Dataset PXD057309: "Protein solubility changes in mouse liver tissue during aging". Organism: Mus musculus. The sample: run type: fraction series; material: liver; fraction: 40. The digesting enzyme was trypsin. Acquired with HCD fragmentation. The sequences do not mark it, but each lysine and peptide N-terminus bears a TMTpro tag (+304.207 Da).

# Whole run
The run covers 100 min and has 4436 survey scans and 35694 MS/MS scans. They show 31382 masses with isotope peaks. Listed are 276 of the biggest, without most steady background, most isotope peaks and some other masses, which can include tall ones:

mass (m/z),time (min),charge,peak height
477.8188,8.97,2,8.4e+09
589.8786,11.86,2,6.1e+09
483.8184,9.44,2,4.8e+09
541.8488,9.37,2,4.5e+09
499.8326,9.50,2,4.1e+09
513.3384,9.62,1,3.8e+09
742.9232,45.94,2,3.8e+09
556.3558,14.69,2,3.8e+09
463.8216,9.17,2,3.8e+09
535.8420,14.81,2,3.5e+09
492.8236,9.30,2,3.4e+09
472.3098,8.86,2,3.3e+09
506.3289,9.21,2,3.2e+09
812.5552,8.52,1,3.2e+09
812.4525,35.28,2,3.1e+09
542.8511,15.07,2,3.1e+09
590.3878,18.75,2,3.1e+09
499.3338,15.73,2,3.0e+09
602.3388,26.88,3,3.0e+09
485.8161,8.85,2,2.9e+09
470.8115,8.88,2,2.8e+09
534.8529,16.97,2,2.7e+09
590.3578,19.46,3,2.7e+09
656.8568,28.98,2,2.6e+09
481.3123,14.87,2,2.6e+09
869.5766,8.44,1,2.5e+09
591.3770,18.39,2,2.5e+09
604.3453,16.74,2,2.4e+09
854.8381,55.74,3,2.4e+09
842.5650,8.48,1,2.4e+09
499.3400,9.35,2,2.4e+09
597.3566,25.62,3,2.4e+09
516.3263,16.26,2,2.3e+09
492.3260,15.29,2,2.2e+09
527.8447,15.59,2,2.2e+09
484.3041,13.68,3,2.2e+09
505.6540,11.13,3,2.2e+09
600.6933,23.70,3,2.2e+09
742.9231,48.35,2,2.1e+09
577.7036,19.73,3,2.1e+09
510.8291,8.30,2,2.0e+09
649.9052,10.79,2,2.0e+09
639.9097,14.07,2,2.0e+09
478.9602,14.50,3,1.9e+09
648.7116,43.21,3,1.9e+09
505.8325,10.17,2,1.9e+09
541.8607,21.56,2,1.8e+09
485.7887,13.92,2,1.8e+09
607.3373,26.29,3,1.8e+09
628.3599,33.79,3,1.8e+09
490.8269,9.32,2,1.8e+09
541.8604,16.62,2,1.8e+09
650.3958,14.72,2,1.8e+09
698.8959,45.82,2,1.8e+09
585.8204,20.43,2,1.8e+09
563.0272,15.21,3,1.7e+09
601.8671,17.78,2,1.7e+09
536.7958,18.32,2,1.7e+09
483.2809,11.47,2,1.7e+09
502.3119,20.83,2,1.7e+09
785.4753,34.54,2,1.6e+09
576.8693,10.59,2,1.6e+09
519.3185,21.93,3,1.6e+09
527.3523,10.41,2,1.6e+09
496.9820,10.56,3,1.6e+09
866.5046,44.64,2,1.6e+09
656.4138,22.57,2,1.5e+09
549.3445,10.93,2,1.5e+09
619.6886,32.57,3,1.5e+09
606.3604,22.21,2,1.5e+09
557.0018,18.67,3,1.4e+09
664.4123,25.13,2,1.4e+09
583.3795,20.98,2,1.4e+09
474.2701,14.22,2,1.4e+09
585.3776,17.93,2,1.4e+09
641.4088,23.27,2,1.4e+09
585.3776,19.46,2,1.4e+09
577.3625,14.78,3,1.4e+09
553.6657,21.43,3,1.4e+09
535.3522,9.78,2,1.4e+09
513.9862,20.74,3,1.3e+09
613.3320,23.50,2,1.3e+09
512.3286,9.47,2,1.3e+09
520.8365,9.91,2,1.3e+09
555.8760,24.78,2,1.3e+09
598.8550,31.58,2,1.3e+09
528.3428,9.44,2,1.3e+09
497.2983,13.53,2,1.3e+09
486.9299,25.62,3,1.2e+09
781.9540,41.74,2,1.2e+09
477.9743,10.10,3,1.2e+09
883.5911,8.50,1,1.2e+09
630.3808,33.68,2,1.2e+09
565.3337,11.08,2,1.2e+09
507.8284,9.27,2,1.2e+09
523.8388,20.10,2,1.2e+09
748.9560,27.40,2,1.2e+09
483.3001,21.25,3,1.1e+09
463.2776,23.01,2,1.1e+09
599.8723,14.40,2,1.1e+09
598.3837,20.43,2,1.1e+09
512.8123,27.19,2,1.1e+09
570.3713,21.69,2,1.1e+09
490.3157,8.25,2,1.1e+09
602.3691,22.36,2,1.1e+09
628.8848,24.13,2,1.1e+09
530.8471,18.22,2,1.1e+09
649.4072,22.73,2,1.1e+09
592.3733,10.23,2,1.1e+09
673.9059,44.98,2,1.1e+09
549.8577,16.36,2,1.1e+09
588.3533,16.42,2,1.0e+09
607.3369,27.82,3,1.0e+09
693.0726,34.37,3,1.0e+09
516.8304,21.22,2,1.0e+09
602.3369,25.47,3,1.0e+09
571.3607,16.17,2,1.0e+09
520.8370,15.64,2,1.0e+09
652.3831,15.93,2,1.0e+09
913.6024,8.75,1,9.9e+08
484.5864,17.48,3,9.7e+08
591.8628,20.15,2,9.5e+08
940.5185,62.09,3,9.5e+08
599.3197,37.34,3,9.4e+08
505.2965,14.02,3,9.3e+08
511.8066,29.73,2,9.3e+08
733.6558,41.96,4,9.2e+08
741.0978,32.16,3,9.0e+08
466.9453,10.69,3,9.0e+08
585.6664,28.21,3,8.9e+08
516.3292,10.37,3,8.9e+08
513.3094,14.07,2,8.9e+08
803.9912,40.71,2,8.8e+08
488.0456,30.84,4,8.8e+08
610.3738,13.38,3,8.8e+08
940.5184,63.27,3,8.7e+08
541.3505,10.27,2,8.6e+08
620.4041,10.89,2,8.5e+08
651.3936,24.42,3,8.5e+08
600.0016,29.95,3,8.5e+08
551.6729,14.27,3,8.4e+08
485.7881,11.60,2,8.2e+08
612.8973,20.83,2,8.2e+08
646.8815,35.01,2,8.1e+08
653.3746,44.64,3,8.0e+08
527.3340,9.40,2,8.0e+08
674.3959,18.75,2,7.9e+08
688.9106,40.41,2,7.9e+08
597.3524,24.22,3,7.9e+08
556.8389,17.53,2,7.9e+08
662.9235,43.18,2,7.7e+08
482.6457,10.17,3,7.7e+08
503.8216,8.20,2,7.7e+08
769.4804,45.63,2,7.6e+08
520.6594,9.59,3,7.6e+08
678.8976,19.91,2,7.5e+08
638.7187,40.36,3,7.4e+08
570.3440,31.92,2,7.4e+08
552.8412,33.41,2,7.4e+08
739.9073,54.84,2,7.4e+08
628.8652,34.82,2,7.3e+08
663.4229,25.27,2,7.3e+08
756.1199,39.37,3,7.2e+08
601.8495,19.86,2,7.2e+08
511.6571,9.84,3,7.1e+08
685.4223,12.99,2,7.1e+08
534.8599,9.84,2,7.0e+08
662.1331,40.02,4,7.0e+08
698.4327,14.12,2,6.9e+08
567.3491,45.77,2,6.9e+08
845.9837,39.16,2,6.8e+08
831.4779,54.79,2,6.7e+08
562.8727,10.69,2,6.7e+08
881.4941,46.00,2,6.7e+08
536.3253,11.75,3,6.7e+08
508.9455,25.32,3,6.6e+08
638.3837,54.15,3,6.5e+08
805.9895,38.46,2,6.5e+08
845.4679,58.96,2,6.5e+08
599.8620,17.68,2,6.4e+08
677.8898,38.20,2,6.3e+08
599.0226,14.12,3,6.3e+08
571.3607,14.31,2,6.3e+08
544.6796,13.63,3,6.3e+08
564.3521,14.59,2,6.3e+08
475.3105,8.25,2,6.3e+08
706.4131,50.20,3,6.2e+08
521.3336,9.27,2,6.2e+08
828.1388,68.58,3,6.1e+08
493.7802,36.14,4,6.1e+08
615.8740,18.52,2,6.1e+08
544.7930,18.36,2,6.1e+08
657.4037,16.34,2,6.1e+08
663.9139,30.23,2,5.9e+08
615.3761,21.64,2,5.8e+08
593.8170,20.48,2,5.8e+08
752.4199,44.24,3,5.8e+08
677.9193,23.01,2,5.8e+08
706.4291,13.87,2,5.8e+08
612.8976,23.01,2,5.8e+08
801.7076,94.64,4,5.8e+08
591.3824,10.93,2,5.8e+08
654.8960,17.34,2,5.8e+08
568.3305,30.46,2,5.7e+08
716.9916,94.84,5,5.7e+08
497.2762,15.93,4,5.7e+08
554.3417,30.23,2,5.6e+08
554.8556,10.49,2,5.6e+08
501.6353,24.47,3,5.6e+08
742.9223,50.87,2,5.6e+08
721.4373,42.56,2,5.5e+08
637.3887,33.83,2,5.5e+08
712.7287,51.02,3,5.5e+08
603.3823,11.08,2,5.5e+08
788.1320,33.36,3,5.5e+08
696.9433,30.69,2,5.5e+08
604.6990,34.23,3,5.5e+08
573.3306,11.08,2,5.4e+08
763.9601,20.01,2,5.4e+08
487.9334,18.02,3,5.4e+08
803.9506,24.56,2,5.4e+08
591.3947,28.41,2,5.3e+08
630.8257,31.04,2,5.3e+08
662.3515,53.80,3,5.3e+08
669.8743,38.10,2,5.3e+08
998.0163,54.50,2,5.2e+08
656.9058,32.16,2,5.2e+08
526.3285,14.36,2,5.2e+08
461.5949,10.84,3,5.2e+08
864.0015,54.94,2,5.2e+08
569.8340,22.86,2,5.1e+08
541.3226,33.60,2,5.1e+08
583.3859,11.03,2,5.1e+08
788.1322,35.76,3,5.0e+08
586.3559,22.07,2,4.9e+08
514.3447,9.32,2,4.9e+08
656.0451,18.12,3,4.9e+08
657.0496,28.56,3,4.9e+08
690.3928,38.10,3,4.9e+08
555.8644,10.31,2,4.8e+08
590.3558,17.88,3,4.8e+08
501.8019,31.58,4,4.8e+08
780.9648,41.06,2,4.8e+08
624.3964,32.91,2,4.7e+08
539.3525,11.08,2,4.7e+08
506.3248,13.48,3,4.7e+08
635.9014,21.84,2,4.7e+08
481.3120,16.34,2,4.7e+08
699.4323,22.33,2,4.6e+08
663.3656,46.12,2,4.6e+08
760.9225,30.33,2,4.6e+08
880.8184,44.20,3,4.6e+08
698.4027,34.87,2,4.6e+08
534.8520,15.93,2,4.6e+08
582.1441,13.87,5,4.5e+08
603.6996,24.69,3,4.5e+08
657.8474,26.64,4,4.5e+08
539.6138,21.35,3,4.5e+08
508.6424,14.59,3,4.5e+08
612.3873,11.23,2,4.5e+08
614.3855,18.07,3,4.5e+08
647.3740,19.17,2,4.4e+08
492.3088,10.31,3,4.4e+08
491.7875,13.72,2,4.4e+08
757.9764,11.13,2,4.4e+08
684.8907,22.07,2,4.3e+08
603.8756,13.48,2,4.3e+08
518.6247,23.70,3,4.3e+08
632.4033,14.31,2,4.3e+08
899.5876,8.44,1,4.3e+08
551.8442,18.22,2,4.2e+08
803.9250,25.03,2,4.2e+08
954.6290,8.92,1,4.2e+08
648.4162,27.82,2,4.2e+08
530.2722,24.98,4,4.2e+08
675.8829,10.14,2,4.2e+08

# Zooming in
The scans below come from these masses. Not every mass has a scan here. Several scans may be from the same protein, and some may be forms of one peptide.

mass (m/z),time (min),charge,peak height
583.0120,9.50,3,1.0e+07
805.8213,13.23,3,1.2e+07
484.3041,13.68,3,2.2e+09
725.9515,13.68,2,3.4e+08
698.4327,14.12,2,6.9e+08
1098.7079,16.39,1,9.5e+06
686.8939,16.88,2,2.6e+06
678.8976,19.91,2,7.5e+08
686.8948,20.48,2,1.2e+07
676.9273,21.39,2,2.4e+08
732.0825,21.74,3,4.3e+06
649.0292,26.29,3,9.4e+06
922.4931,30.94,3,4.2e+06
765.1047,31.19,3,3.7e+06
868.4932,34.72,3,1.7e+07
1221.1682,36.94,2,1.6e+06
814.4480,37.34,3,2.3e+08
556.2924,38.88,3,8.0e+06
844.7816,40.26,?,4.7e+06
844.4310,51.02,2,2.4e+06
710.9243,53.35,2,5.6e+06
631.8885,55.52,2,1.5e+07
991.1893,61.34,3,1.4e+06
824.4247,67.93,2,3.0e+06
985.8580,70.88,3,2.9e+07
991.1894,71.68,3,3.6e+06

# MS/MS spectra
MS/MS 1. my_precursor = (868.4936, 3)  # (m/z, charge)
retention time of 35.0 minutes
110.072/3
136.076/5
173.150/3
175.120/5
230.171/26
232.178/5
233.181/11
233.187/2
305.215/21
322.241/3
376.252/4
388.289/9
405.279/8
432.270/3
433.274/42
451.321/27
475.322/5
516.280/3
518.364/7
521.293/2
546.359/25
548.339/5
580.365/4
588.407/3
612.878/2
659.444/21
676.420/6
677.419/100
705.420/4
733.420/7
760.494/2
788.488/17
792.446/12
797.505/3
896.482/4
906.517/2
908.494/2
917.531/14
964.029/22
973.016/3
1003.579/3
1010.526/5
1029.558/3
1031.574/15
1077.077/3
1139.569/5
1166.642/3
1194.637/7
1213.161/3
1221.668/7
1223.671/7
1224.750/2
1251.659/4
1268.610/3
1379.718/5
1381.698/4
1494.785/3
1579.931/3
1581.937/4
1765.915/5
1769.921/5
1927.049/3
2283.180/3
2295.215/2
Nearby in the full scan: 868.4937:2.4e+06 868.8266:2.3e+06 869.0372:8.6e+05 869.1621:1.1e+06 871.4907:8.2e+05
Assignments: 451.321 y1 +K, 580.365 y2 +E, 677.419 y3 +P, 792.446 y4 +D, 1224.750 y5 +K, 612.878 y5²⁺, 705.420 y7²⁺ +GQ, 908.494 y10²⁺ +ENY, 973.016 y11²⁺ +E, 1029.558 y12²⁺ +L, 433.274 b1 +Q, 546.359 b2 +I, 659.444 b3 +L, 788.488 b4 +E, 917.531 b5 +E, 1031.574 b6 +N, 1194.637 b7 +Y, 1251.659 b8 +G, 1379.718 b9 +Q, 906.517 b10²⁺ +K, 1927.049 b11 +D, 964.029 b11²⁺, 1077.077 b13²⁺ +PE, 405.279 a1, 518.364 a2, 760.494 a4, 1003.579 a6, 1166.642 a7, 1223.671 a8, 548.339 internal KD, 733.420 internal GQKD, 136.076 immonium Y, 305.215 intact tag
Top hit: QILEENYGQKDPEK (99%)
From: Farnesyl pyrophosphate synthase (Fdps, Q920E5)

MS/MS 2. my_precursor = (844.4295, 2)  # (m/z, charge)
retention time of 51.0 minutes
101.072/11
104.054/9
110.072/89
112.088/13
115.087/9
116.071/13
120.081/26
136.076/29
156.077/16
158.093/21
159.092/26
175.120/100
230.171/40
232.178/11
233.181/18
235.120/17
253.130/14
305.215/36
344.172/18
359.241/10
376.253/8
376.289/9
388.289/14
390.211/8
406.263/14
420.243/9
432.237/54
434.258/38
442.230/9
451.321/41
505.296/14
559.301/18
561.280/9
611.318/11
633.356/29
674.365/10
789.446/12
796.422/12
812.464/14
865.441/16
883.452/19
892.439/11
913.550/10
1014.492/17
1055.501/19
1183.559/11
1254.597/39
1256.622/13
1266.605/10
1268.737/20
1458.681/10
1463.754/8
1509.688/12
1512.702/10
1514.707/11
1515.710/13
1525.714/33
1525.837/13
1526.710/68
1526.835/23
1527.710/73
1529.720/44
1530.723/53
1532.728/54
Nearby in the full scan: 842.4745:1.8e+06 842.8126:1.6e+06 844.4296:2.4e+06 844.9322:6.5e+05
Assignments: 175.120 y1 +R, 432.237 y3 +AW, 561.280 y4 +E, 674.365 y5 +L, 892.439 y7 +SM, 1055.501 y8 +Y, 1183.559 y9 +Q, 1254.597 y10 +A, 434.258 b1 +E, 505.296 b2 +A, 633.356 b3 +Q, 796.422 b4 +Y, 883.452 b5 +S, 1014.492 b6 +M, 1256.622 b8 +LE, 158.093 y1-NH3, 344.172 y2-NH3, 865.441 b5-H2O, 406.263 a1, 101.072 immonium Q, 104.054 immonium M, 112.088 immonium R-NH3, 136.076 immonium Y, 159.092 immonium W, 305.215 intact tag
Top hit: EAQYSMLEAWR (99%)
From: Tumor necrosis factor receptor superfamily member 1A (Tnfrsf1a, P25118)

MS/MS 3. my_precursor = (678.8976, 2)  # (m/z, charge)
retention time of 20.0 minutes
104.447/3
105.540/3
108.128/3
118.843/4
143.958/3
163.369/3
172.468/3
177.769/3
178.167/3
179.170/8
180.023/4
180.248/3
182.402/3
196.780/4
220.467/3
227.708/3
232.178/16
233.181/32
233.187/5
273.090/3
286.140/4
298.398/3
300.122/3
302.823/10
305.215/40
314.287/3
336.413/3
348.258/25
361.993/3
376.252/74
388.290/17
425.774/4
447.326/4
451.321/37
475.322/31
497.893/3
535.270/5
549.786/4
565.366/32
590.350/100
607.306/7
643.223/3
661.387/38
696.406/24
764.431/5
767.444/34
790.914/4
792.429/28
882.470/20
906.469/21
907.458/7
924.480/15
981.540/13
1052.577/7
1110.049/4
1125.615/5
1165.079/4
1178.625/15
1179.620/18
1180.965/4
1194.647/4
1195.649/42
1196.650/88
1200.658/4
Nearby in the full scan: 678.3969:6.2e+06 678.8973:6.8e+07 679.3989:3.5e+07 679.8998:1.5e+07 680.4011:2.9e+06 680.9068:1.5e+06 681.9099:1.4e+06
Assignments: 451.321 y1 +K, 565.366 y2 +N, 696.406 y3 +M, 767.444 y4 +A, 882.470 y5 +D, 981.540 y6 +V, 376.252 b1 +A, 475.322 b2 +V, 590.350 b3 +D, 661.387 b4 +A, 792.429 b5 +M, 906.469 b6 +N, 348.258 a1, 447.326 a2, 764.431 a5, 286.140 internal VDA, 305.215 intact tag
Top hit: AVDAMNK (99%)
From: Glycogen [starch] synthase, liver (Gys2, Q8VCB3)

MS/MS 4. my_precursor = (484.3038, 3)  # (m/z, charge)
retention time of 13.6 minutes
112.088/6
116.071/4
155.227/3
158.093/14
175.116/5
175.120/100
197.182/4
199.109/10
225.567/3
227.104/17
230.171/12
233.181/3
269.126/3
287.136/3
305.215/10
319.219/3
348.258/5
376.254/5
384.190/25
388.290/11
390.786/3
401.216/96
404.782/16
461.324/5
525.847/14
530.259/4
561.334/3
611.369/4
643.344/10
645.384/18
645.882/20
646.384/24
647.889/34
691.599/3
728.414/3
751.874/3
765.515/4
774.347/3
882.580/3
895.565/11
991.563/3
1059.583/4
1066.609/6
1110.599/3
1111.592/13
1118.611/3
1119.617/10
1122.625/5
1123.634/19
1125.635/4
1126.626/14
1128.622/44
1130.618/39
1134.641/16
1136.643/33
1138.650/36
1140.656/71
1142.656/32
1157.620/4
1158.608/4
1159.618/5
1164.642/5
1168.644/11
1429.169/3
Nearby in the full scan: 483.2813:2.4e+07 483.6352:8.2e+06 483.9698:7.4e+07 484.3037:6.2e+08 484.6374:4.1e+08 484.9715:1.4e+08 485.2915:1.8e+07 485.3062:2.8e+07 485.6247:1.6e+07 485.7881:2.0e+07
Assignments: 175.120 y1 +R, 401.216 y3 +PE, 530.259 y4 +E, 643.344 y5 +L, 376.254 b1 +A, 404.782 b2²⁺ +K, 461.324 b3²⁺ +L, 525.847 b4²⁺ +E, 158.093 y1-NH3, 287.136 y2-NH3, 384.190 y3-NH3, 348.258 a1, 112.088 immonium R-NH3, 305.215 intact tag
Top hit: AKLEPER (95%)
From: Homogentisate 1,2-dioxygenase (Hgd, O09173)

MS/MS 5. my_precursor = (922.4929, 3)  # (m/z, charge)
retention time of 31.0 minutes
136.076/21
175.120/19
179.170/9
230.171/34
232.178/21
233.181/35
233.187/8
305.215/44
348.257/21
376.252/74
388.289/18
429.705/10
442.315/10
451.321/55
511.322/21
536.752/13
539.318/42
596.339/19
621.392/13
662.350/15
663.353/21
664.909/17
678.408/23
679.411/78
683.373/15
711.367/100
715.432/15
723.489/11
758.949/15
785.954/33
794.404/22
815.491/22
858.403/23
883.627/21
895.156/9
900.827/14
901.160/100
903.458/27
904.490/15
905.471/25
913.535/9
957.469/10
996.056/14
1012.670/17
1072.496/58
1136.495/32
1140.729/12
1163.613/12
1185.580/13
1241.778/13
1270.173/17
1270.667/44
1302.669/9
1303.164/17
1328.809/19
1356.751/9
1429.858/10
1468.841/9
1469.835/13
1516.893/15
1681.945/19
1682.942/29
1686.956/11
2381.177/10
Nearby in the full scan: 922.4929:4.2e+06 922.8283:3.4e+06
Assignments: 451.321 y1 +K, 883.627 y2 +K, 442.315 y2²⁺, 1012.670 y3 +E, 1140.729 y4 +Q, 1241.778 y5 +T, 621.392 y5²⁺, 1328.809 y6 +S, 664.909 y6²⁺, 1429.858 y7 +T, 715.432 y7²⁺, 1516.893 y8 +S, 758.949 y8²⁺, 815.491 y9²⁺ +L, 376.252 b1 +A, 539.318 b2 +Y, 596.339 b3 +G, 711.367 b4 +D, 858.403 b5 +M[Oxidation], 1136.495 b7 +YD, 794.404 b5-CH4SO, 957.469 b6-CH4SO, 1072.496 b7-CH4SO, 1185.580 b8-CH4SO, 348.257 a1, 511.322 a2, 683.373 a4, 901.160 precursor-CH4SO³⁺, 136.076 immonium Y, 305.215 intact tag
Top hit: AYGDM[Oxidation]YDLSTSTQEKK (99%)
From: Regulator of microtubule dynamics protein 2 (Rmdn2, Q8BSE0)

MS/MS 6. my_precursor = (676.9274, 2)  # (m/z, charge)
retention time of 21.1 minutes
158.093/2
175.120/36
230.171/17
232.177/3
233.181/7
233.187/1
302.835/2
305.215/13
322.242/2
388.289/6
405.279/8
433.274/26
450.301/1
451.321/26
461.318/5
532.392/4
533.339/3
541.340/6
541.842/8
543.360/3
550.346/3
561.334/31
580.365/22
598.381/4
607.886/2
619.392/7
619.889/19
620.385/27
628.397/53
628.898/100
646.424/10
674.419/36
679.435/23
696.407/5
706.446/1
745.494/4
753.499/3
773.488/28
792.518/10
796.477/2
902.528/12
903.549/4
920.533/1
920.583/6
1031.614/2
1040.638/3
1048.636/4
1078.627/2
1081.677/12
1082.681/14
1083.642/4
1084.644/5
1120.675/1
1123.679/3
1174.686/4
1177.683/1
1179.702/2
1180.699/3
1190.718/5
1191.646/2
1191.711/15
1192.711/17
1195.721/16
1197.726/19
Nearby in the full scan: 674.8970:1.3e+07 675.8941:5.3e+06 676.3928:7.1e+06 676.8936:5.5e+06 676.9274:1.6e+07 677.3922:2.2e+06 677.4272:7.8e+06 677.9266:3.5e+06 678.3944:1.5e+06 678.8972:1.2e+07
Assignments: none made
Top hit: unknown

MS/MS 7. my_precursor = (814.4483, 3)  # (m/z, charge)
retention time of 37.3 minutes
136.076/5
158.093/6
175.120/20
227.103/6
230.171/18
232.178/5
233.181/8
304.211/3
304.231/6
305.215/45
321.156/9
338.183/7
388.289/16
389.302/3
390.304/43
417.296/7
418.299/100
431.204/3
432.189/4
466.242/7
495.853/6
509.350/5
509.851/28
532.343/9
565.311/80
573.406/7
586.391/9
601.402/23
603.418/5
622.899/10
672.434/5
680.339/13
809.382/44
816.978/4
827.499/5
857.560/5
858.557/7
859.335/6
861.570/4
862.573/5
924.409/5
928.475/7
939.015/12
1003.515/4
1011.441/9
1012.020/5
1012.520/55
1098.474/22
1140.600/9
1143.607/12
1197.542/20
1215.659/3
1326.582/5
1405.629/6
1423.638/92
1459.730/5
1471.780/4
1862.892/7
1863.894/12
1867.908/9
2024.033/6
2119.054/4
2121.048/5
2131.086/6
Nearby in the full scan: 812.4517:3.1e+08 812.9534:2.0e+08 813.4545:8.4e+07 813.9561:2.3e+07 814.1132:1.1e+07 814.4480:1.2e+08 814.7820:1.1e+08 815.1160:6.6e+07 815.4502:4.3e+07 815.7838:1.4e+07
Assignments: 175.120 y1 +R, 338.183 y2 +Y, 466.242 y3 +Q, 565.311 y4 +V, 680.339 y5 +D, 809.382 y6 +E, 924.409 y7 +D, 1011.441 y8 +S, 1098.474 y9 +S, 1197.542 y10 +V, 1326.582 y11 +E, 1423.638 y12 +P, 928.475 y13²⁺ +K, 2024.033 y15 +PA, 1012.520 y15²⁺, 418.299 b1 +L, 586.391 b3 +PA, 509.851 b4²⁺ +K, 622.899 b6²⁺ +PE, 672.434 b7²⁺ +V, 816.978 b10²⁺ +SSD, 939.015 b12²⁺ +ED, 158.093 y1-NH3, 321.156 y2-NH3, 1405.629 y12-H2O, 1003.515 y15-H2O²⁺, 390.304 a1, 227.103 internal PE, 601.402 internal PAK, 827.499 internal PAKPE, 136.076 immonium Y, 305.215 intact tag
Top hit: LPAKPEVSSDEDVQYR (99%)
From: Trifunctional enzyme subunit alpha, mitochondrial (Hadha, Q8BMS1)

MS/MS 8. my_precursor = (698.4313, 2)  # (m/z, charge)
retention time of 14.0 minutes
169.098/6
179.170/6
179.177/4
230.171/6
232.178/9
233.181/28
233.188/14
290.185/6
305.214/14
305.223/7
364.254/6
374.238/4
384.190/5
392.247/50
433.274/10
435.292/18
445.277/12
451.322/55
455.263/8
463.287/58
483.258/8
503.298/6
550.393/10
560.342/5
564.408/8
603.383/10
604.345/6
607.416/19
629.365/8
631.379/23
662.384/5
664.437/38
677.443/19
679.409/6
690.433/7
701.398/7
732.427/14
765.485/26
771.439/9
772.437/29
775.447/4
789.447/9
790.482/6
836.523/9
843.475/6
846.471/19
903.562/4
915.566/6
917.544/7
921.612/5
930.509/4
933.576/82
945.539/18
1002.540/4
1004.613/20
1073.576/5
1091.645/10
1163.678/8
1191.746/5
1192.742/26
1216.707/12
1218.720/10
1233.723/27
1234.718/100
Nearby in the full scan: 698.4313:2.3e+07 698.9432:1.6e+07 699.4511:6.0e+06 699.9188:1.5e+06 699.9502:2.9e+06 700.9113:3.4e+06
Assignments: 451.322 y1 +K, 550.393 y2 +V, 607.416 y3 +G, 664.437 y4 +G, 765.485 y5 +T, 836.523 y6 +A, 933.576 y7 +P, 1004.613 y8 +A, 392.247 b1 +S, 463.287 b2 +A, 560.342 b3 +P, 631.379 b4 +A, 732.427 b5 +T, 789.447 b6 +G, 846.471 b7 +G, 945.539 b8 +V, 374.238 y5-H2O²⁺, 915.566 y7-H2O, 445.277 b2-H2O, 771.439 b6-H2O, 364.254 a1, 435.292 a2, 603.383 a4, 917.544 a8, 169.098 internal AP, 384.190 internal PATGG, 483.258 internal PATGGV
Top hit: SAPATGGVK (99%)
From: Histone H3.1 (H3c1, P68433) (or a close relative)

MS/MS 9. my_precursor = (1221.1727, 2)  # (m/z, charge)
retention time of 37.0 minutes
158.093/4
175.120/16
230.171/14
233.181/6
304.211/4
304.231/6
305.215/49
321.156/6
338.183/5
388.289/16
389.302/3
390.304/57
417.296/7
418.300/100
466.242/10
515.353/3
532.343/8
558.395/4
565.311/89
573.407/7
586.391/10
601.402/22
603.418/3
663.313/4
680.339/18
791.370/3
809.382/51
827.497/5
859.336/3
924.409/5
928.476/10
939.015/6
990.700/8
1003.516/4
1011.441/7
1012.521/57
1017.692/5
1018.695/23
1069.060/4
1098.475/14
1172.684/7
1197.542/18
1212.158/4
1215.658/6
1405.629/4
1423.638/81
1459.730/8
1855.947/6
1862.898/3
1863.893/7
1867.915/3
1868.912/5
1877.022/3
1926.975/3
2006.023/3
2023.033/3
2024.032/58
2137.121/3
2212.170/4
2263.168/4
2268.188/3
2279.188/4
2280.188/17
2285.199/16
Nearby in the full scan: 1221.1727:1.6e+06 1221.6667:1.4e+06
Same neutral mass as scan 7, at another charge and at about the same time. The peaks in common include that scan's y7, y8, y9, y10, y12, y13²⁺, y15 and y15²⁺.
Assignments: 175.120 y1 +R, 338.183 y2 +Y, 466.242 y3 +Q, 565.311 y4 +V, 680.339 y5 +D, 809.382 y6 +E, 924.409 y7 +D, 1011.441 y8 +S, 1098.475 y9 +S, 1197.542 y10 +V, 1423.638 y12 +PE, 1855.947 y13 +K, 928.476 y13²⁺, 1926.975 y14 +A, 2024.032 y15 +P, 1012.521 y15²⁺, 418.300 b1 +L, 515.353 b2 +P, 586.391 b3 +A, 1018.695 b4 +K, 1877.022 b12, 939.015 b12²⁺, 158.093 y1-NH3, 321.156 y2-NH3, 663.313 y5-NH3, 791.370 y6-H2O, 1405.629 y12-H2O, 2006.023 y15-H2O, 1003.516 y15-H2O²⁺, 390.304 a1, 558.395 a3, 990.700 a4, 1212.158 precursor-H2O²⁺, 601.402 internal PAK, 827.497 internal PAKPE, 305.215 intact tag
Top hit: LPAKPEVSSDEDVQYR (99%)
From: Trifunctional enzyme subunit alpha, mitochondrial (Hadha, Q8BMS1)

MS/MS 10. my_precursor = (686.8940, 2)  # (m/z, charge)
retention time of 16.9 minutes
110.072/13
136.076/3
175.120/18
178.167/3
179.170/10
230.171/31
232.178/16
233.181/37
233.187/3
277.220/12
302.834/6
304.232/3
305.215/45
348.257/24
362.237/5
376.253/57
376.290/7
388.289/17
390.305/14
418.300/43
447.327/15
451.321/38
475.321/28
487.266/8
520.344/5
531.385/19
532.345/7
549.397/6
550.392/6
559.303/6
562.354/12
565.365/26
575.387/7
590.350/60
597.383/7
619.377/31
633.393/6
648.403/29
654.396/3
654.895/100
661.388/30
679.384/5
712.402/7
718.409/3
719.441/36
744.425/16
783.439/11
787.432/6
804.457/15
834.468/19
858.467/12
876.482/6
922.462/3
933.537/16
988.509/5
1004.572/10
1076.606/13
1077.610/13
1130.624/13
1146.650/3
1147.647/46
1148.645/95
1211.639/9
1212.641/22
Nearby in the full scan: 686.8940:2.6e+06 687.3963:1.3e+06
Relative to scan 3, this peptide measures about 15.99 Da heavier. The peaks in common include scan 3's b1, b2, b3, b4, y1 and y2. Moved by the same mass: scan 3's b6 to 922.462, y3 to 712.402, y4 to 783.439.
Assignments: 451.321 y1 +K, 565.365 y2 +N, 712.402 y3 +M[Oxidation], 783.439 y4 +A, 376.253 b1 +A, 475.321 b2 +V, 590.350 b3 +D, 661.388 b4 +A, 922.462 b6 +M[Oxidation]N, 648.403 y3-CH4SO, 719.441 y4-CH4SO, 834.468 y5-CH4SO, 933.537 y6-CH4SO, 744.425 b5-CH4SO, 858.467 b6-CH4SO, 348.257 a1, 447.327 a2, 562.354 a3, 633.393 a4, 654.895 precursor-CH4SO²⁺, 305.215 intact tag
Top hit: AVDAM[Oxidation]NK (99%)
From: Glycogen [starch] synthase, liver (Gys2, Q8VCB3)

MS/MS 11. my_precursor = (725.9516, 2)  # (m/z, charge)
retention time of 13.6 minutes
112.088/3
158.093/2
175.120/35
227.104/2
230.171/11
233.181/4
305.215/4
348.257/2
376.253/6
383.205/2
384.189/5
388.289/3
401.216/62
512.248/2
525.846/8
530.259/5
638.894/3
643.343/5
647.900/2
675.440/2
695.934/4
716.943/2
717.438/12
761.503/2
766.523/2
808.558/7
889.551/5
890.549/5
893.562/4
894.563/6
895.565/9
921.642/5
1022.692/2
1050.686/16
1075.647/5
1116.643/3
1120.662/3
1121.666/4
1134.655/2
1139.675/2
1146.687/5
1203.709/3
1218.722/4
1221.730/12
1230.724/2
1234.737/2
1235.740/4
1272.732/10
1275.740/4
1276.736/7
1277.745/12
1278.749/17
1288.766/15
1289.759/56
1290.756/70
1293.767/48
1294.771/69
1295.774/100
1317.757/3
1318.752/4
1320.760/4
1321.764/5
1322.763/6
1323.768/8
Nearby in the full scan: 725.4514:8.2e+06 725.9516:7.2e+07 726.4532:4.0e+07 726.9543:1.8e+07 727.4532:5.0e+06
The same neutral mass as scan 4, in a different charge state and at about the same time. The peaks in common include that scan's b1, b4²⁺, y1, y3, y4 and y5.
Assignments: 175.120 y1 +R, 401.216 y3 +PE, 530.259 y4 +E, 643.343 y5 +L, 1075.647 y6 +K, 376.253 b1 +A, 808.558 b2 +K, 921.642 b3 +L, 1050.686 b4 +E, 525.846 b4²⁺, 638.894 b6²⁺ +PE, 158.093 y1-NH3, 383.205 y3-H2O, 384.189 y3-NH3, 512.248 y4-H2O, 348.257 a1, 1022.692 a4, 716.943 precursor-H2O²⁺, 717.438 precursor-NH3²⁺, 675.440 internal KLE, 112.088 immonium R-NH3, 305.215 intact tag
Top hit: AKLEPER (98%)
From: Homogentisate 1,2-dioxygenase (Hgd, O09173)

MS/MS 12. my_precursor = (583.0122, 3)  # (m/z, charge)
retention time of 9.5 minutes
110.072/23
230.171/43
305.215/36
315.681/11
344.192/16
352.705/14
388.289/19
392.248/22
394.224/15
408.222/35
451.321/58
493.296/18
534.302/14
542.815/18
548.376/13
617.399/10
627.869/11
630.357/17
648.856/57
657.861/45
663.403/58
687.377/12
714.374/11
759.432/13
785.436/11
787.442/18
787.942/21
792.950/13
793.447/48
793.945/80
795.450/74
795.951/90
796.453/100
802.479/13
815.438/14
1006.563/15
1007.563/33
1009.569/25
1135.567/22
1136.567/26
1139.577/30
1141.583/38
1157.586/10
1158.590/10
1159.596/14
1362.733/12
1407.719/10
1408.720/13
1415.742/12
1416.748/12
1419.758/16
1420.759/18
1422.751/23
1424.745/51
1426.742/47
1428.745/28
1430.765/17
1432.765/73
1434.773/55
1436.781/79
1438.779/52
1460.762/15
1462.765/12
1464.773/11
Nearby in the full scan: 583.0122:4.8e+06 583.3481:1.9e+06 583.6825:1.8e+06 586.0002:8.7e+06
Assignments: 451.321 y1 +K, 663.403 y3 +PD, 627.869 y8²⁺, 392.248 b1 +S, 493.296 b2 +T, 630.357 b3 +H, 315.681 b3²⁺, 687.377 b4 +G, 344.192 b4²⁺, 815.438 b5 +Q, 408.222 b5²⁺, 542.815 b7²⁺ +LR, 648.856 b9²⁺ +PD, 802.479 y4-NH3, 534.302 b7-NH3²⁺, 787.442 a5, 110.072 immonium H, 305.215 intact tag
Top hit: STHGQLRPDK (99%)
From: Deubiquitinating protein VCPIP1 (Vcpip1, Q8CDG3)

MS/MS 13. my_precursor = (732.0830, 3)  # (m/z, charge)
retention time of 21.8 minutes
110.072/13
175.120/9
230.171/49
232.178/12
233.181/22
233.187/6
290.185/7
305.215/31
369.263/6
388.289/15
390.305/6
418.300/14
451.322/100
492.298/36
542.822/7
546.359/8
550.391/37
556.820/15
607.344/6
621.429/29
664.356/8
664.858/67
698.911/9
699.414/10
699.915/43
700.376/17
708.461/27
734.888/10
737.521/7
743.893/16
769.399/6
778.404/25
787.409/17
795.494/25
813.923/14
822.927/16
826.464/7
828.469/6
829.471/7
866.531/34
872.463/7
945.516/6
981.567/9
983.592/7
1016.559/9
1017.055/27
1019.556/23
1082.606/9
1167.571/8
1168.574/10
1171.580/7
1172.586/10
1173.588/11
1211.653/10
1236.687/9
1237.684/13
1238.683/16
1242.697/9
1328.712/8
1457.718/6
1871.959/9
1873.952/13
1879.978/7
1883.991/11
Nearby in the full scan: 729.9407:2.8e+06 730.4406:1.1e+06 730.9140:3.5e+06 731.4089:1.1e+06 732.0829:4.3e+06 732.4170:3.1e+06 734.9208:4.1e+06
Assignments: 451.322 y1 +K, 550.391 y2 +V, 621.429 y3 +A, 708.461 y4 +S, 795.494 y5 +S, 866.531 y6 +A, 981.567 y7 +D, 1082.606 y8 +T, 1211.653 y9 +E, 1457.718 y11 +MD, 737.521 b1 +K, 369.263 b1²⁺, 983.592 b3 +MD, 492.298 b3²⁺, 556.820 b4²⁺ +E, 607.344 b5²⁺ +T, 1328.712 b6 +D, 664.858 b6²⁺, 700.376 b7²⁺ +A, 743.893 b8²⁺ +S, 787.409 b9²⁺ +S, 822.927 b10²⁺ +A, 872.463 b11²⁺ +V, 734.888 b8-H2O²⁺, 778.404 b9-H2O²⁺, 813.923 b10-H2O²⁺, 305.215 intact tag
Top hit: KMDETDASSAVK (99%)
From: TAR DNA-binding protein 43 (Tardbp, Q921F2)

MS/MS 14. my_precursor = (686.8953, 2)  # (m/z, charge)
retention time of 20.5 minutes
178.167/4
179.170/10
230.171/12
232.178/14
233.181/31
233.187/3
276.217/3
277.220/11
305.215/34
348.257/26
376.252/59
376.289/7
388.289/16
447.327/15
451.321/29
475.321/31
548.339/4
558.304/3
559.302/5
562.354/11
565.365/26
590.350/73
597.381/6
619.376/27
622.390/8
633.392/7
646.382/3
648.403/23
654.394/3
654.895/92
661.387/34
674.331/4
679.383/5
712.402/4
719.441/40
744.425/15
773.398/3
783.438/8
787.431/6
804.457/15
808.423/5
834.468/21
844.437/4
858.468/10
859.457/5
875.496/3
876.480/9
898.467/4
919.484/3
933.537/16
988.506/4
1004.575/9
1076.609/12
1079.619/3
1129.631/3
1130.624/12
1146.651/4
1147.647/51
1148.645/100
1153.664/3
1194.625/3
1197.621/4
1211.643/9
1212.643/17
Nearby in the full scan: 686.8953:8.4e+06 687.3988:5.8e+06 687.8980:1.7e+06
Same precursor as scan 10, but 4 min later. Recurring here: that scan's b1, b2, b3, b4, y1, y2, y3 and y4.
Assignments: 451.321 y1 +K, 565.365 y2 +N, 712.402 y3 +M[Oxidation], 783.438 y4 +A, 898.467 y5 +D, 376.252 b1 +A, 475.321 b2 +V, 590.350 b3 +D, 661.387 b4 +A, 808.423 b5 +M[Oxidation], 548.339 y2-NH3, 648.403 y3-CH4SO, 719.441 y4-CH4SO, 834.468 y5-CH4SO, 933.537 y6-CH4SO, 744.425 b5-CH4SO, 858.468 b6-CH4SO, 348.257 a1, 447.327 a2, 562.354 a3, 633.392 a4, 654.895 precursor-CH4SO²⁺, 305.215 intact tag
Top hit: AVDAM[Oxidation]NK (99%)
From: Glycogen [starch] synthase, liver (Gys2, Q8VCB3)

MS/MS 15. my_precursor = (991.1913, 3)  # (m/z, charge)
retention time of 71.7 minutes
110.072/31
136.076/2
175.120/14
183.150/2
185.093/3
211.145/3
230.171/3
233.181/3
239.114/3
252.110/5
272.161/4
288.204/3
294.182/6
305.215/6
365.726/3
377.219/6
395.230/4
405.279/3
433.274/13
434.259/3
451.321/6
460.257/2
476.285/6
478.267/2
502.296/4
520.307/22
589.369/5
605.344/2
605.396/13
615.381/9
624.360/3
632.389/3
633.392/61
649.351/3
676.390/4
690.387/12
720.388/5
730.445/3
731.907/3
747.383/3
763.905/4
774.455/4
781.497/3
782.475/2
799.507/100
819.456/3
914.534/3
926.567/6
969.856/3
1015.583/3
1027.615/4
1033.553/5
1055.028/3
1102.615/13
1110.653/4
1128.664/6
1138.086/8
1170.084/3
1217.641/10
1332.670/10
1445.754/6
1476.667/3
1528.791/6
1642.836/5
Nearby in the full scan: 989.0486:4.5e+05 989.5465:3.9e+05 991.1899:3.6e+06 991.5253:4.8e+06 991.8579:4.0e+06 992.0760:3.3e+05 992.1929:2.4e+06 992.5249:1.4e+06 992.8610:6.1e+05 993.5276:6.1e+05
Assignments: 175.120 y1 +R, 288.204 y2 +I, 476.285 y4 +ST, 589.369 y5 +L, 799.507 y7 +PI, 914.534 y8 +D, 1015.583 y9 +T, 1102.615 y10 +S, 1217.641 y11 +D, 1332.670 y12 +D, 1445.754 y13 +I, 1170.084 y21²⁺, 433.274 b1 +Q, 520.307 b2 +S, 633.392 b3 +L, 730.445 b4 +P, 926.567 b6 +PV, 1027.615 b7 +T, 1128.664 b8 +T, 690.387 b10²⁺ +HN, 763.905 b11²⁺ +M[Oxidation], 781.497 y7-H2O, 782.475 y7-NH3, 1528.791 y14-CH4SO, 1642.836 y15-CH4SO, 1138.086 y21-CH4SO²⁺, 502.296 b2-H2O, 615.381 b3-H2O, 1110.653 b8-H2O, 624.360 b9-H2O²⁺, 405.279 a1, 605.396 a3, 969.856 precursor-CH4SO³⁺, 183.150 internal LP-CO, 211.145 internal LP, 239.114 internal TH, 252.110 internal HN, 294.182 internal PPV, 395.230 internal SLPP, 110.072 immonium H, 305.215 intact tag
Top hit: QSLPPVTTHNM[Oxidation]IDDSTDPILSTIR (99%)
From: Glycogen [starch] synthase, liver (Gys2, Q8VCB3)

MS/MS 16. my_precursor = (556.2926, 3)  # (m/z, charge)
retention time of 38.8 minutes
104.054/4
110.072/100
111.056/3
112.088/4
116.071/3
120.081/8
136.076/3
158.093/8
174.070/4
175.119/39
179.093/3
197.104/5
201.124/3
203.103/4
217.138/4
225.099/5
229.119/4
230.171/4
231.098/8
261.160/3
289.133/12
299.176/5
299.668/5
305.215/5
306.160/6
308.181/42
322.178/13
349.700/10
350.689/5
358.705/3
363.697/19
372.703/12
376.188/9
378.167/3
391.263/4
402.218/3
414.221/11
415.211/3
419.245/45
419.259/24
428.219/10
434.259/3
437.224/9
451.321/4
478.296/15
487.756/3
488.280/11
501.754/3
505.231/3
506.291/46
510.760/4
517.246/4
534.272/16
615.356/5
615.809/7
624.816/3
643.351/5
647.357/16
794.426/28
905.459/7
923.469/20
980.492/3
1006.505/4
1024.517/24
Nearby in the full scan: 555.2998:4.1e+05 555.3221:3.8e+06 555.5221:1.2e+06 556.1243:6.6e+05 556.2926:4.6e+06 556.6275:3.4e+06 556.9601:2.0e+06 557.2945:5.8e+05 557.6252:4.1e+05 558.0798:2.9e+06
Assignments: 175.119 y1 +R, 306.160 y2 +M, 419.245 y3 +I, 534.272 y4 +D, 647.357 y5 +L, 794.426 y6 +F, 923.469 y7 +E, 1024.517 y8 +T, 419.259 b1 +N, 506.291 b2 +S, 643.351 b3 +H, 322.178 b3²⁺, 372.703 b4²⁺ +T, 437.224 b5²⁺ +E, 510.760 b6²⁺ +F, 624.816 b8²⁺ +LD, 158.093 y1-NH3, 289.133 y2-NH3, 402.218 y3-NH3, 517.246 y4-NH3, 905.459 y7-H2O, 1006.505 y8-H2O, 488.280 b2-H2O, 363.697 b4-H2O²⁺, 428.219 b5-H2O²⁺, 501.754 b6-H2O²⁺, 615.809 b8-H2O²⁺, 391.263 a1, 478.296 a2, 615.356 a3, 197.104 internal SH-CO, 201.124 internal LD-CO, 203.103 internal TE-CO, 225.099 internal SH, 229.119 internal LD, 231.098 internal TE, 261.160 internal FL, 376.188 internal FLD, 378.167 internal TEF, 505.231 internal EFLD, 104.054 immonium M, 110.072 immonium H, 112.088 immonium R-NH3, 120.081 immonium F, 305.215 intact tag
Top hit: NSHTEFLDIMR (99%)
From: Deoxyribonuclease TATDN1 (Tatdn1, Q6P8M1)

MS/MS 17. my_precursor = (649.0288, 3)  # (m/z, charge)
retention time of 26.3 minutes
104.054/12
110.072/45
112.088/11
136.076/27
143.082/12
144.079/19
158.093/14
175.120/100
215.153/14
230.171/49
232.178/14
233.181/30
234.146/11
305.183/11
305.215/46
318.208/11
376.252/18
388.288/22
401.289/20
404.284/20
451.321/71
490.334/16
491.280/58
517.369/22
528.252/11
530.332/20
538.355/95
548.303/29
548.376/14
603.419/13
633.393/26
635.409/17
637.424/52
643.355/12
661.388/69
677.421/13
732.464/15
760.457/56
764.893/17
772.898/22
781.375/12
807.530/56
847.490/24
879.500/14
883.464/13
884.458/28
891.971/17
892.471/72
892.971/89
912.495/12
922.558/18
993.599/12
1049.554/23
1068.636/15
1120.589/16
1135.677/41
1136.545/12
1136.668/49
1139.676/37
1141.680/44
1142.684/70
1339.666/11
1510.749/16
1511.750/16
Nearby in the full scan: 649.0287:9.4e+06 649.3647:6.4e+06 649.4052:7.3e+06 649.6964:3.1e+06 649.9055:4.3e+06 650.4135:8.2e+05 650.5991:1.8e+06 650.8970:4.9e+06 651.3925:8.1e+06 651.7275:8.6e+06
Assignments: 175.120 y1 +R, 401.289 y3 +LL, 530.332 y4 +E, 677.421 b4, 879.500 b6 +MA, 772.898 b11²⁺, 158.093 y1-NH3, 912.495 y7-NH3, 1049.554 y8-NH3, 1120.589 y9-NH3, 1510.749 y13-NH3, 643.355 precursor-NH3³⁺, 104.054 immonium M, 110.072 immonium H, 112.088 immonium R-NH3, 305.215 intact tag, 1511.750 y13-NH3 isotope
Top hit: ITASMAHNREELLR (90%)
From: Band 3 anion transport protein (Slc4a1, P04919)
Probable second peptide in the scan: ADGIVSK, charge 2, m/z 649.41; its peaks: 451.321 y1, 491.280 b2, 538.355 y2, 548.303 b3, 637.424 y3, 661.388 b4, 760.457 b5, 807.530 y5, 847.490 b6, 922.558 y6

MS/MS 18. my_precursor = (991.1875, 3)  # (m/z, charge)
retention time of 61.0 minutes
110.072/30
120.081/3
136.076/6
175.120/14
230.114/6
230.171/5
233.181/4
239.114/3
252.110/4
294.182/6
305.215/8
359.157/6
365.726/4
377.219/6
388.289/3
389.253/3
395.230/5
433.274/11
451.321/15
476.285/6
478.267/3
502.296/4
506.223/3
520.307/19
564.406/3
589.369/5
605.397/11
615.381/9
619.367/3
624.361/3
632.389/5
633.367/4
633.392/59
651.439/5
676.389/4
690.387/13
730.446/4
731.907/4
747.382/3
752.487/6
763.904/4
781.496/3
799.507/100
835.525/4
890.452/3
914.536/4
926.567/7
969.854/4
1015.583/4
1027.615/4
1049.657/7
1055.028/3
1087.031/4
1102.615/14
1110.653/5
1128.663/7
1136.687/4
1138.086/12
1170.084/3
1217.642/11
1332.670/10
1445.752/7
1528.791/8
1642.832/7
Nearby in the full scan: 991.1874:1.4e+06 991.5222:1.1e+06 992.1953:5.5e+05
The same precursor as scan 15, but 11 min earlier. Recurring here: that scan's y7, y8, y9, y10, y11, y12, y13 and y21²⁺.
Assignments: 175.120 y1 +R, 389.253 y3 +TI, 476.285 y4 +S, 589.369 y5 +L, 799.507 y7 +PI, 914.536 y8 +D, 1015.583 y9 +T, 1102.615 y10 +S, 1217.642 y11 +D, 1332.670 y12 +D, 1445.752 y13 +I, 1170.084 y21²⁺, 433.274 b1 +Q, 520.307 b2 +S, 633.392 b3 +L, 730.446 b4 +P, 926.567 b6 +PV, 1027.615 b7 +T, 1128.663 b8 +T, 633.367 b9²⁺ +H, 690.387 b10²⁺ +N, 763.904 b11²⁺ +M[Oxidation], 1087.031 b17²⁺, 781.496 y7-H2O, 1528.791 y14-CH4SO, 1642.832 y15-CH4SO, 1138.086 y21-CH4SO²⁺, 502.296 b2-H2O, 615.381 b3-H2O, 1110.653 b8-H2O, 624.361 b9-H2O²⁺, 605.397 a3, 969.854 precursor-CH4SO³⁺, 239.114 internal TH, 252.110 internal HN, 294.182 internal PPV, 395.230 internal SLPP, 110.072 immonium H, 305.215 intact tag
Top hit: QSLPPVTTHNM[Oxidation]IDDSTDPILSTIR (99%)
From: Glycogen [starch] synthase, liver (Gys2, Q8VCB3)

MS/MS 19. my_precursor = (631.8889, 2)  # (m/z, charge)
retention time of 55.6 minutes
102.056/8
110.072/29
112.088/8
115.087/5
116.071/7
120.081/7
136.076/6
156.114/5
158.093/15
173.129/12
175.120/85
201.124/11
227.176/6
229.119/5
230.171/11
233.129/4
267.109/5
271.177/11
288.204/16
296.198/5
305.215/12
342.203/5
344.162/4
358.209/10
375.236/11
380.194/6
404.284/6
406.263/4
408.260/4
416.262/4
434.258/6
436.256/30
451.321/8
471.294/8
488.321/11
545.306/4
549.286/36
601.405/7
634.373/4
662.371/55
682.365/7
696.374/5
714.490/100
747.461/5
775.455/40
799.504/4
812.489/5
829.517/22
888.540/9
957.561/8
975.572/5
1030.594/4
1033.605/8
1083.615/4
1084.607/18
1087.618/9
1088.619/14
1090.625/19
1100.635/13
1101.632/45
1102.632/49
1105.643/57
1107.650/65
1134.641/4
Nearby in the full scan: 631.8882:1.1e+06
Assignments: 175.120 y1 +R, 288.204 y2 +L, 375.236 y3 +S, 488.321 y4 +L, 601.405 y5 +I, 714.490 y6 +L, 829.517 y7 +D, 434.258 b1 +E, 549.286 b2 +D, 662.371 b3 +L, 775.455 b4 +I, 888.540 b5 +L, 975.572 b6 +S, 158.093 y1-NH3, 271.177 y2-NH3, 358.209 y3-NH3, 471.294 y4-NH3, 812.489 y7-NH3, 957.561 b6-H2O, 406.263 a1, 634.373 a3, 747.461 a4, 173.129 internal LS-CO, 201.124 internal LS, 227.176 internal LI, 229.119 internal DL, 342.203 internal DLI, 102.056 immonium E, 112.088 immonium R-NH3, 305.215 intact tag
Top hit: EDLILSLR (99%)
From: MMS19 nucleotide excision repair protein homolog (Mms19, Q9D071)

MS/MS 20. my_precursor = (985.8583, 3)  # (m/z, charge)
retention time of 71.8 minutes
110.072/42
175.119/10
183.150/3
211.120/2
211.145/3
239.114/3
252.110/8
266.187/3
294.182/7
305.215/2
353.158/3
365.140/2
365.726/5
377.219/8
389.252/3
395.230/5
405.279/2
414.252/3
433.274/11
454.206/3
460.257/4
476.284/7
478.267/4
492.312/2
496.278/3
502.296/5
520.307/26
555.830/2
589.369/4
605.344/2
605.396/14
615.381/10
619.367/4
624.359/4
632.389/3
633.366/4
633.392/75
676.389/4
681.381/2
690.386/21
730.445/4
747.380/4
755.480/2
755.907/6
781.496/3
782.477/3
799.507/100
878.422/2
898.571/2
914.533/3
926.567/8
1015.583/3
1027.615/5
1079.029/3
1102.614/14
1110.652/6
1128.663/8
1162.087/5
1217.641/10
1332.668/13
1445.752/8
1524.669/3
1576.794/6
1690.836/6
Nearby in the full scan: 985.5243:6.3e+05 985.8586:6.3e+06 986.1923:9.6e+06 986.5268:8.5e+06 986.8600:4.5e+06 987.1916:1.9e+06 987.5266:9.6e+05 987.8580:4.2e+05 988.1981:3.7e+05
Compared with scan 18, this peptide measures about 15.99 Da lighter. Shared peaks include scan 18's y5, y7, y8, y9, y10, y11, y12 and y13. Shifted by that mass, divided by the ion's charge: that scan's b11²⁺ to 755.907, b17²⁺ to 1079.029, y21²⁺ to 1162.087.
Assignments: 175.119 y1 +R, 389.252 y3 +TI, 476.284 y4 +S, 589.369 y5 +L, 799.507 y7 +PI, 914.533 y8 +D, 1015.583 y9 +T, 1102.614 y10 +S, 1217.641 y11 +D, 1332.668 y12 +D, 1445.752 y13 +I, 1576.794 y14 +M, 1690.836 y15 +N, 1162.087 y21²⁺, 433.274 b1 +Q, 520.307 b2 +S, 633.392 b3 +L, 730.445 b4 +P, 926.567 b6 +PV, 1027.615 b7 +T, 1128.663 b8 +T, 633.366 b9²⁺ +H, 690.386 b10²⁺ +N, 755.907 b11²⁺ +M, 1079.029 b17²⁺, 781.496 y7-H2O, 782.477 y7-NH3, 502.296 b2-H2O, 615.381 b3-H2O, 1110.652 b8-H2O, 624.359 b9-H2O²⁺, 681.381 b10-H2O²⁺, 405.279 a1, 492.312 a2, 605.396 a3, 898.571 a6, 183.150 internal LP-CO, 211.120 internal TH-CO, 211.145 internal LP, 239.114 internal TH, 252.110 internal HN, 294.182 internal PPV, 353.158 internal THN, 395.230 internal SLPP, 454.206 internal TTHN, 496.278 internal PPVTT, 110.072 immonium H, 305.215 intact tag
Top hit: QSLPPVTTHNMIDDSTDPILSTIR (99%)
From: Glycogen [starch] synthase, liver (Gys2, Q8VCB3)

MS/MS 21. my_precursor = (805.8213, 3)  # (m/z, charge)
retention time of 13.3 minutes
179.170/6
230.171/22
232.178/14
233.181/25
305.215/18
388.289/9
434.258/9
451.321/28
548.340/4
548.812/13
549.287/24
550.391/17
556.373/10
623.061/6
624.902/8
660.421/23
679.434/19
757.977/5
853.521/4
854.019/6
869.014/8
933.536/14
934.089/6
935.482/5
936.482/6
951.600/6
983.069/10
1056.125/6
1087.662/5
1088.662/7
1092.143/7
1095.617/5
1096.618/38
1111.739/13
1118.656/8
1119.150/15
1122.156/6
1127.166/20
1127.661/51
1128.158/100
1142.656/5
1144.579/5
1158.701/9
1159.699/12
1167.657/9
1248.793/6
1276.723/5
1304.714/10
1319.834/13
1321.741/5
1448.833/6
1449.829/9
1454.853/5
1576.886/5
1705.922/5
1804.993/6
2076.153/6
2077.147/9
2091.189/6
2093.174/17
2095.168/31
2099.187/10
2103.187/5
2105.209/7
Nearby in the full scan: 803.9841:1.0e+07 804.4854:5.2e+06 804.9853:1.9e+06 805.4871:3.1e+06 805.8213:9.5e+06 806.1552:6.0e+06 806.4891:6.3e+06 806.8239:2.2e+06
Assignments: 451.321 y1 +K, 550.391 y2 +V, 679.434 y3 +E, 1111.739 y4 +K, 556.373 y4²⁺, 1248.793 y5 +H, 624.902 y5²⁺, 1319.834 y6 +A, 660.421 y6²⁺, 934.089 y8²⁺ +KD, 623.061 y8³⁺, 434.258 b1 +E, 549.287 b2 +D, 1096.618 b4 +KD, 548.812 b4²⁺, 1167.657 b5 +A, 1304.714 b6 +H, 869.014 b7²⁺ +K, 933.536 b8²⁺ +E, 983.069 b9²⁺ +V, 1276.723 a6, 305.215 intact tag
Top hit: EDKDAHKEVK (99%)
From: Regulator of microtubule dynamics protein 2 (Rmdn2, Q8BSE0)

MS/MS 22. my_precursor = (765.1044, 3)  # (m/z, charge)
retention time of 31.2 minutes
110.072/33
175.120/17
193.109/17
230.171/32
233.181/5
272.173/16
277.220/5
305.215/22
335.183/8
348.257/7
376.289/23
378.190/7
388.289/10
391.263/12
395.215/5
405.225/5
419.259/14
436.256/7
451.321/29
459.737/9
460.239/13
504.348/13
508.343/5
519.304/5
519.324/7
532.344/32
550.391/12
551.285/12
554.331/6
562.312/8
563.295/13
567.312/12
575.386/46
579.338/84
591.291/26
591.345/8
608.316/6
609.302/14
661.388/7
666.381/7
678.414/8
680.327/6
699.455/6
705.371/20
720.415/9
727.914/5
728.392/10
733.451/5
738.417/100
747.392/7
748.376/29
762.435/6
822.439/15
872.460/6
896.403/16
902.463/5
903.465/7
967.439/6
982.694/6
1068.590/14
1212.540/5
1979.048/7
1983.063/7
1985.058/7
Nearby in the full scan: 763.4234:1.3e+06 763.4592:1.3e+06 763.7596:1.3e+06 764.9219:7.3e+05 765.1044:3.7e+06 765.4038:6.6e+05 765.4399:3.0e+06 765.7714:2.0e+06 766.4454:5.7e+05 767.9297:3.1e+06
Assignments: 451.321 y1 +K, 550.391 y2 +V, 982.694 y3 +K, 699.455 y8²⁺, 436.256 b1 +M, 551.285 b2 +D, 680.327 b3 +E, 896.403 b5 +TD, 967.439 b6 +A, 1212.540 b9 +SSA, 872.460 b11²⁺ +VK, 305.215 intact tag
Top hit: MDETDASSAVKVK (90%)
From: TAR DNA-binding protein 43 (Tardbp, Q921F2)

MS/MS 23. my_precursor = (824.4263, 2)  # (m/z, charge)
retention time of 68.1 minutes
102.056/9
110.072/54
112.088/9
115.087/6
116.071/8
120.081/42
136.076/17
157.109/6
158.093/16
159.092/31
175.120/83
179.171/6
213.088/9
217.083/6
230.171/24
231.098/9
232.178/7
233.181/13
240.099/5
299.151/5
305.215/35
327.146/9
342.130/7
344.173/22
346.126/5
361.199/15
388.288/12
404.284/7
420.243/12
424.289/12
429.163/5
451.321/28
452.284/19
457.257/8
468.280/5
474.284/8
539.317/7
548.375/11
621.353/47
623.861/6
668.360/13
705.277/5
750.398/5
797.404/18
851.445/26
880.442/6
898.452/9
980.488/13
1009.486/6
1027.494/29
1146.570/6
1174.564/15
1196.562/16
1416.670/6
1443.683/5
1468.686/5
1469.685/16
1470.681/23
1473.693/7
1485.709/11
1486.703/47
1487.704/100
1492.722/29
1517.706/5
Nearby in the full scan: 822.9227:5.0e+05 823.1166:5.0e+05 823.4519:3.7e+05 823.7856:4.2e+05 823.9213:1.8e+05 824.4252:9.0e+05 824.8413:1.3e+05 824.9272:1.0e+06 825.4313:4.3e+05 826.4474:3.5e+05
Assignments: 175.120 y1 +R, 361.199 y2 +W, 474.284 y3 +L, 621.353 y4 +F, 750.398 y5 +E, 851.445 y6 +T, 980.488 y7 +E, 1196.562 y9 +SE, 452.284 b1 +F, 539.317 b2 +S, 668.360 b3 +E, 797.404 b4 +E, 898.452 b5 +T, 1027.494 b6 +E, 1174.564 b7 +F, 157.109 y1-H2O, 158.093 y1-NH3, 344.173 y2-NH3, 457.257 y3-NH3, 880.442 b5-H2O, 1009.486 b6-H2O, 424.289 a1, 1146.570 a7, 213.088 internal ET-H2O, 217.083 internal SE, 231.098 internal ET, 346.126 internal SEE, 102.056 immonium E, 112.088 immonium R-NH3, 120.081 immonium F, 159.092 immonium W, 305.215 intact tag
Top hit: FSEETEFLWR (99%)
From: Regulator of microtubule dynamics protein 2 (Rmdn2, Q8BSE0)

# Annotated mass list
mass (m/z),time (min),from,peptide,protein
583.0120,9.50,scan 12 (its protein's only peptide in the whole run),STHGQLRPDK,Vcpip1 (rests on one peptide)
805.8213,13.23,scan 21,EDKDAHKEVK,Rmdn2
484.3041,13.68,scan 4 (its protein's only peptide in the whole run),AKLEPER,Hgd (rests on one peptide)
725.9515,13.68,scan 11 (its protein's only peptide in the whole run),AKLEPER,Hgd (rests on one peptide)
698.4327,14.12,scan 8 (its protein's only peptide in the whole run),SAPATGGVK,H3c1 (or a close relative) (rests on one peptide)
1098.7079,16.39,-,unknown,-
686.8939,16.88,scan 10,AVDAM[Oxidation]NK,Gys2
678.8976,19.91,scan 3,AVDAMNK,Gys2
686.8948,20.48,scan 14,AVDAM[Oxidation]NK,Gys2
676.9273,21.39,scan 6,unknown,-
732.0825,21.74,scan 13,KMDETDASSAVK,Tardbp
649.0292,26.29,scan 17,ITASMAHNREELLR,Slc4a1
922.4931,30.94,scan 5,AYGDM[Oxidation]YDLSTSTQEKK,Rmdn2
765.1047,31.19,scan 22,MDETDASSAVKVK,Tardbp
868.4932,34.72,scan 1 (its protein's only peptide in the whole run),QILEENYGQKDPEK,Fdps (rests on one peptide)
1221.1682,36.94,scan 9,LPAKPEVSSDEDVQYR,Hadha
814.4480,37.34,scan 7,LPAKPEVSSDEDVQYR,Hadha
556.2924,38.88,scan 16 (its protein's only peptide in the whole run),NSHTEFLDIMR,Tatdn1 (rests on one peptide)
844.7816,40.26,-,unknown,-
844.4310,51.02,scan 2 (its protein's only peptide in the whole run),EAQYSMLEAWR,Tnfrsf1a (rests on one peptide)
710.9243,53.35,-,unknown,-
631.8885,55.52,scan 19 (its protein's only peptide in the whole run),EDLILSLR,Mms19 (rests on one peptide)
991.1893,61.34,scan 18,QSLPPVTTHNM[Oxidation]IDDSTDPILSTIR,Gys2
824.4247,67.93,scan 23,FSEETEFLWR,Rmdn2
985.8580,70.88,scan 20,QSLPPVTTHNMIDDSTDPILSTIR,Gys2
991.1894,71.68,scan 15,QSLPPVTTHNM[Oxidation]IDDSTDPILSTIR,Gys2

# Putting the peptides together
- Scans 3, 10, 14, 15, 18 and 20: 2 peptides of Glycogen [starch] synthase, liver (Gys2, Q8VCB3). These scans cover residues 91-97 and 438-461 of its 704 residues.
- Scans 5, 21 and 23: 3 peptides of Regulator of microtubule dynamics protein 2 (Rmdn2, Q8BSE0). These scans cover residues 210-219, 223-238 and 393-402 of its 410 residues.
- Scans 13 and 22: 2 peptides of TAR DNA-binding protein 43 (Tardbp, Q921F2). These scans cover residues 84-97 of its 414 residues.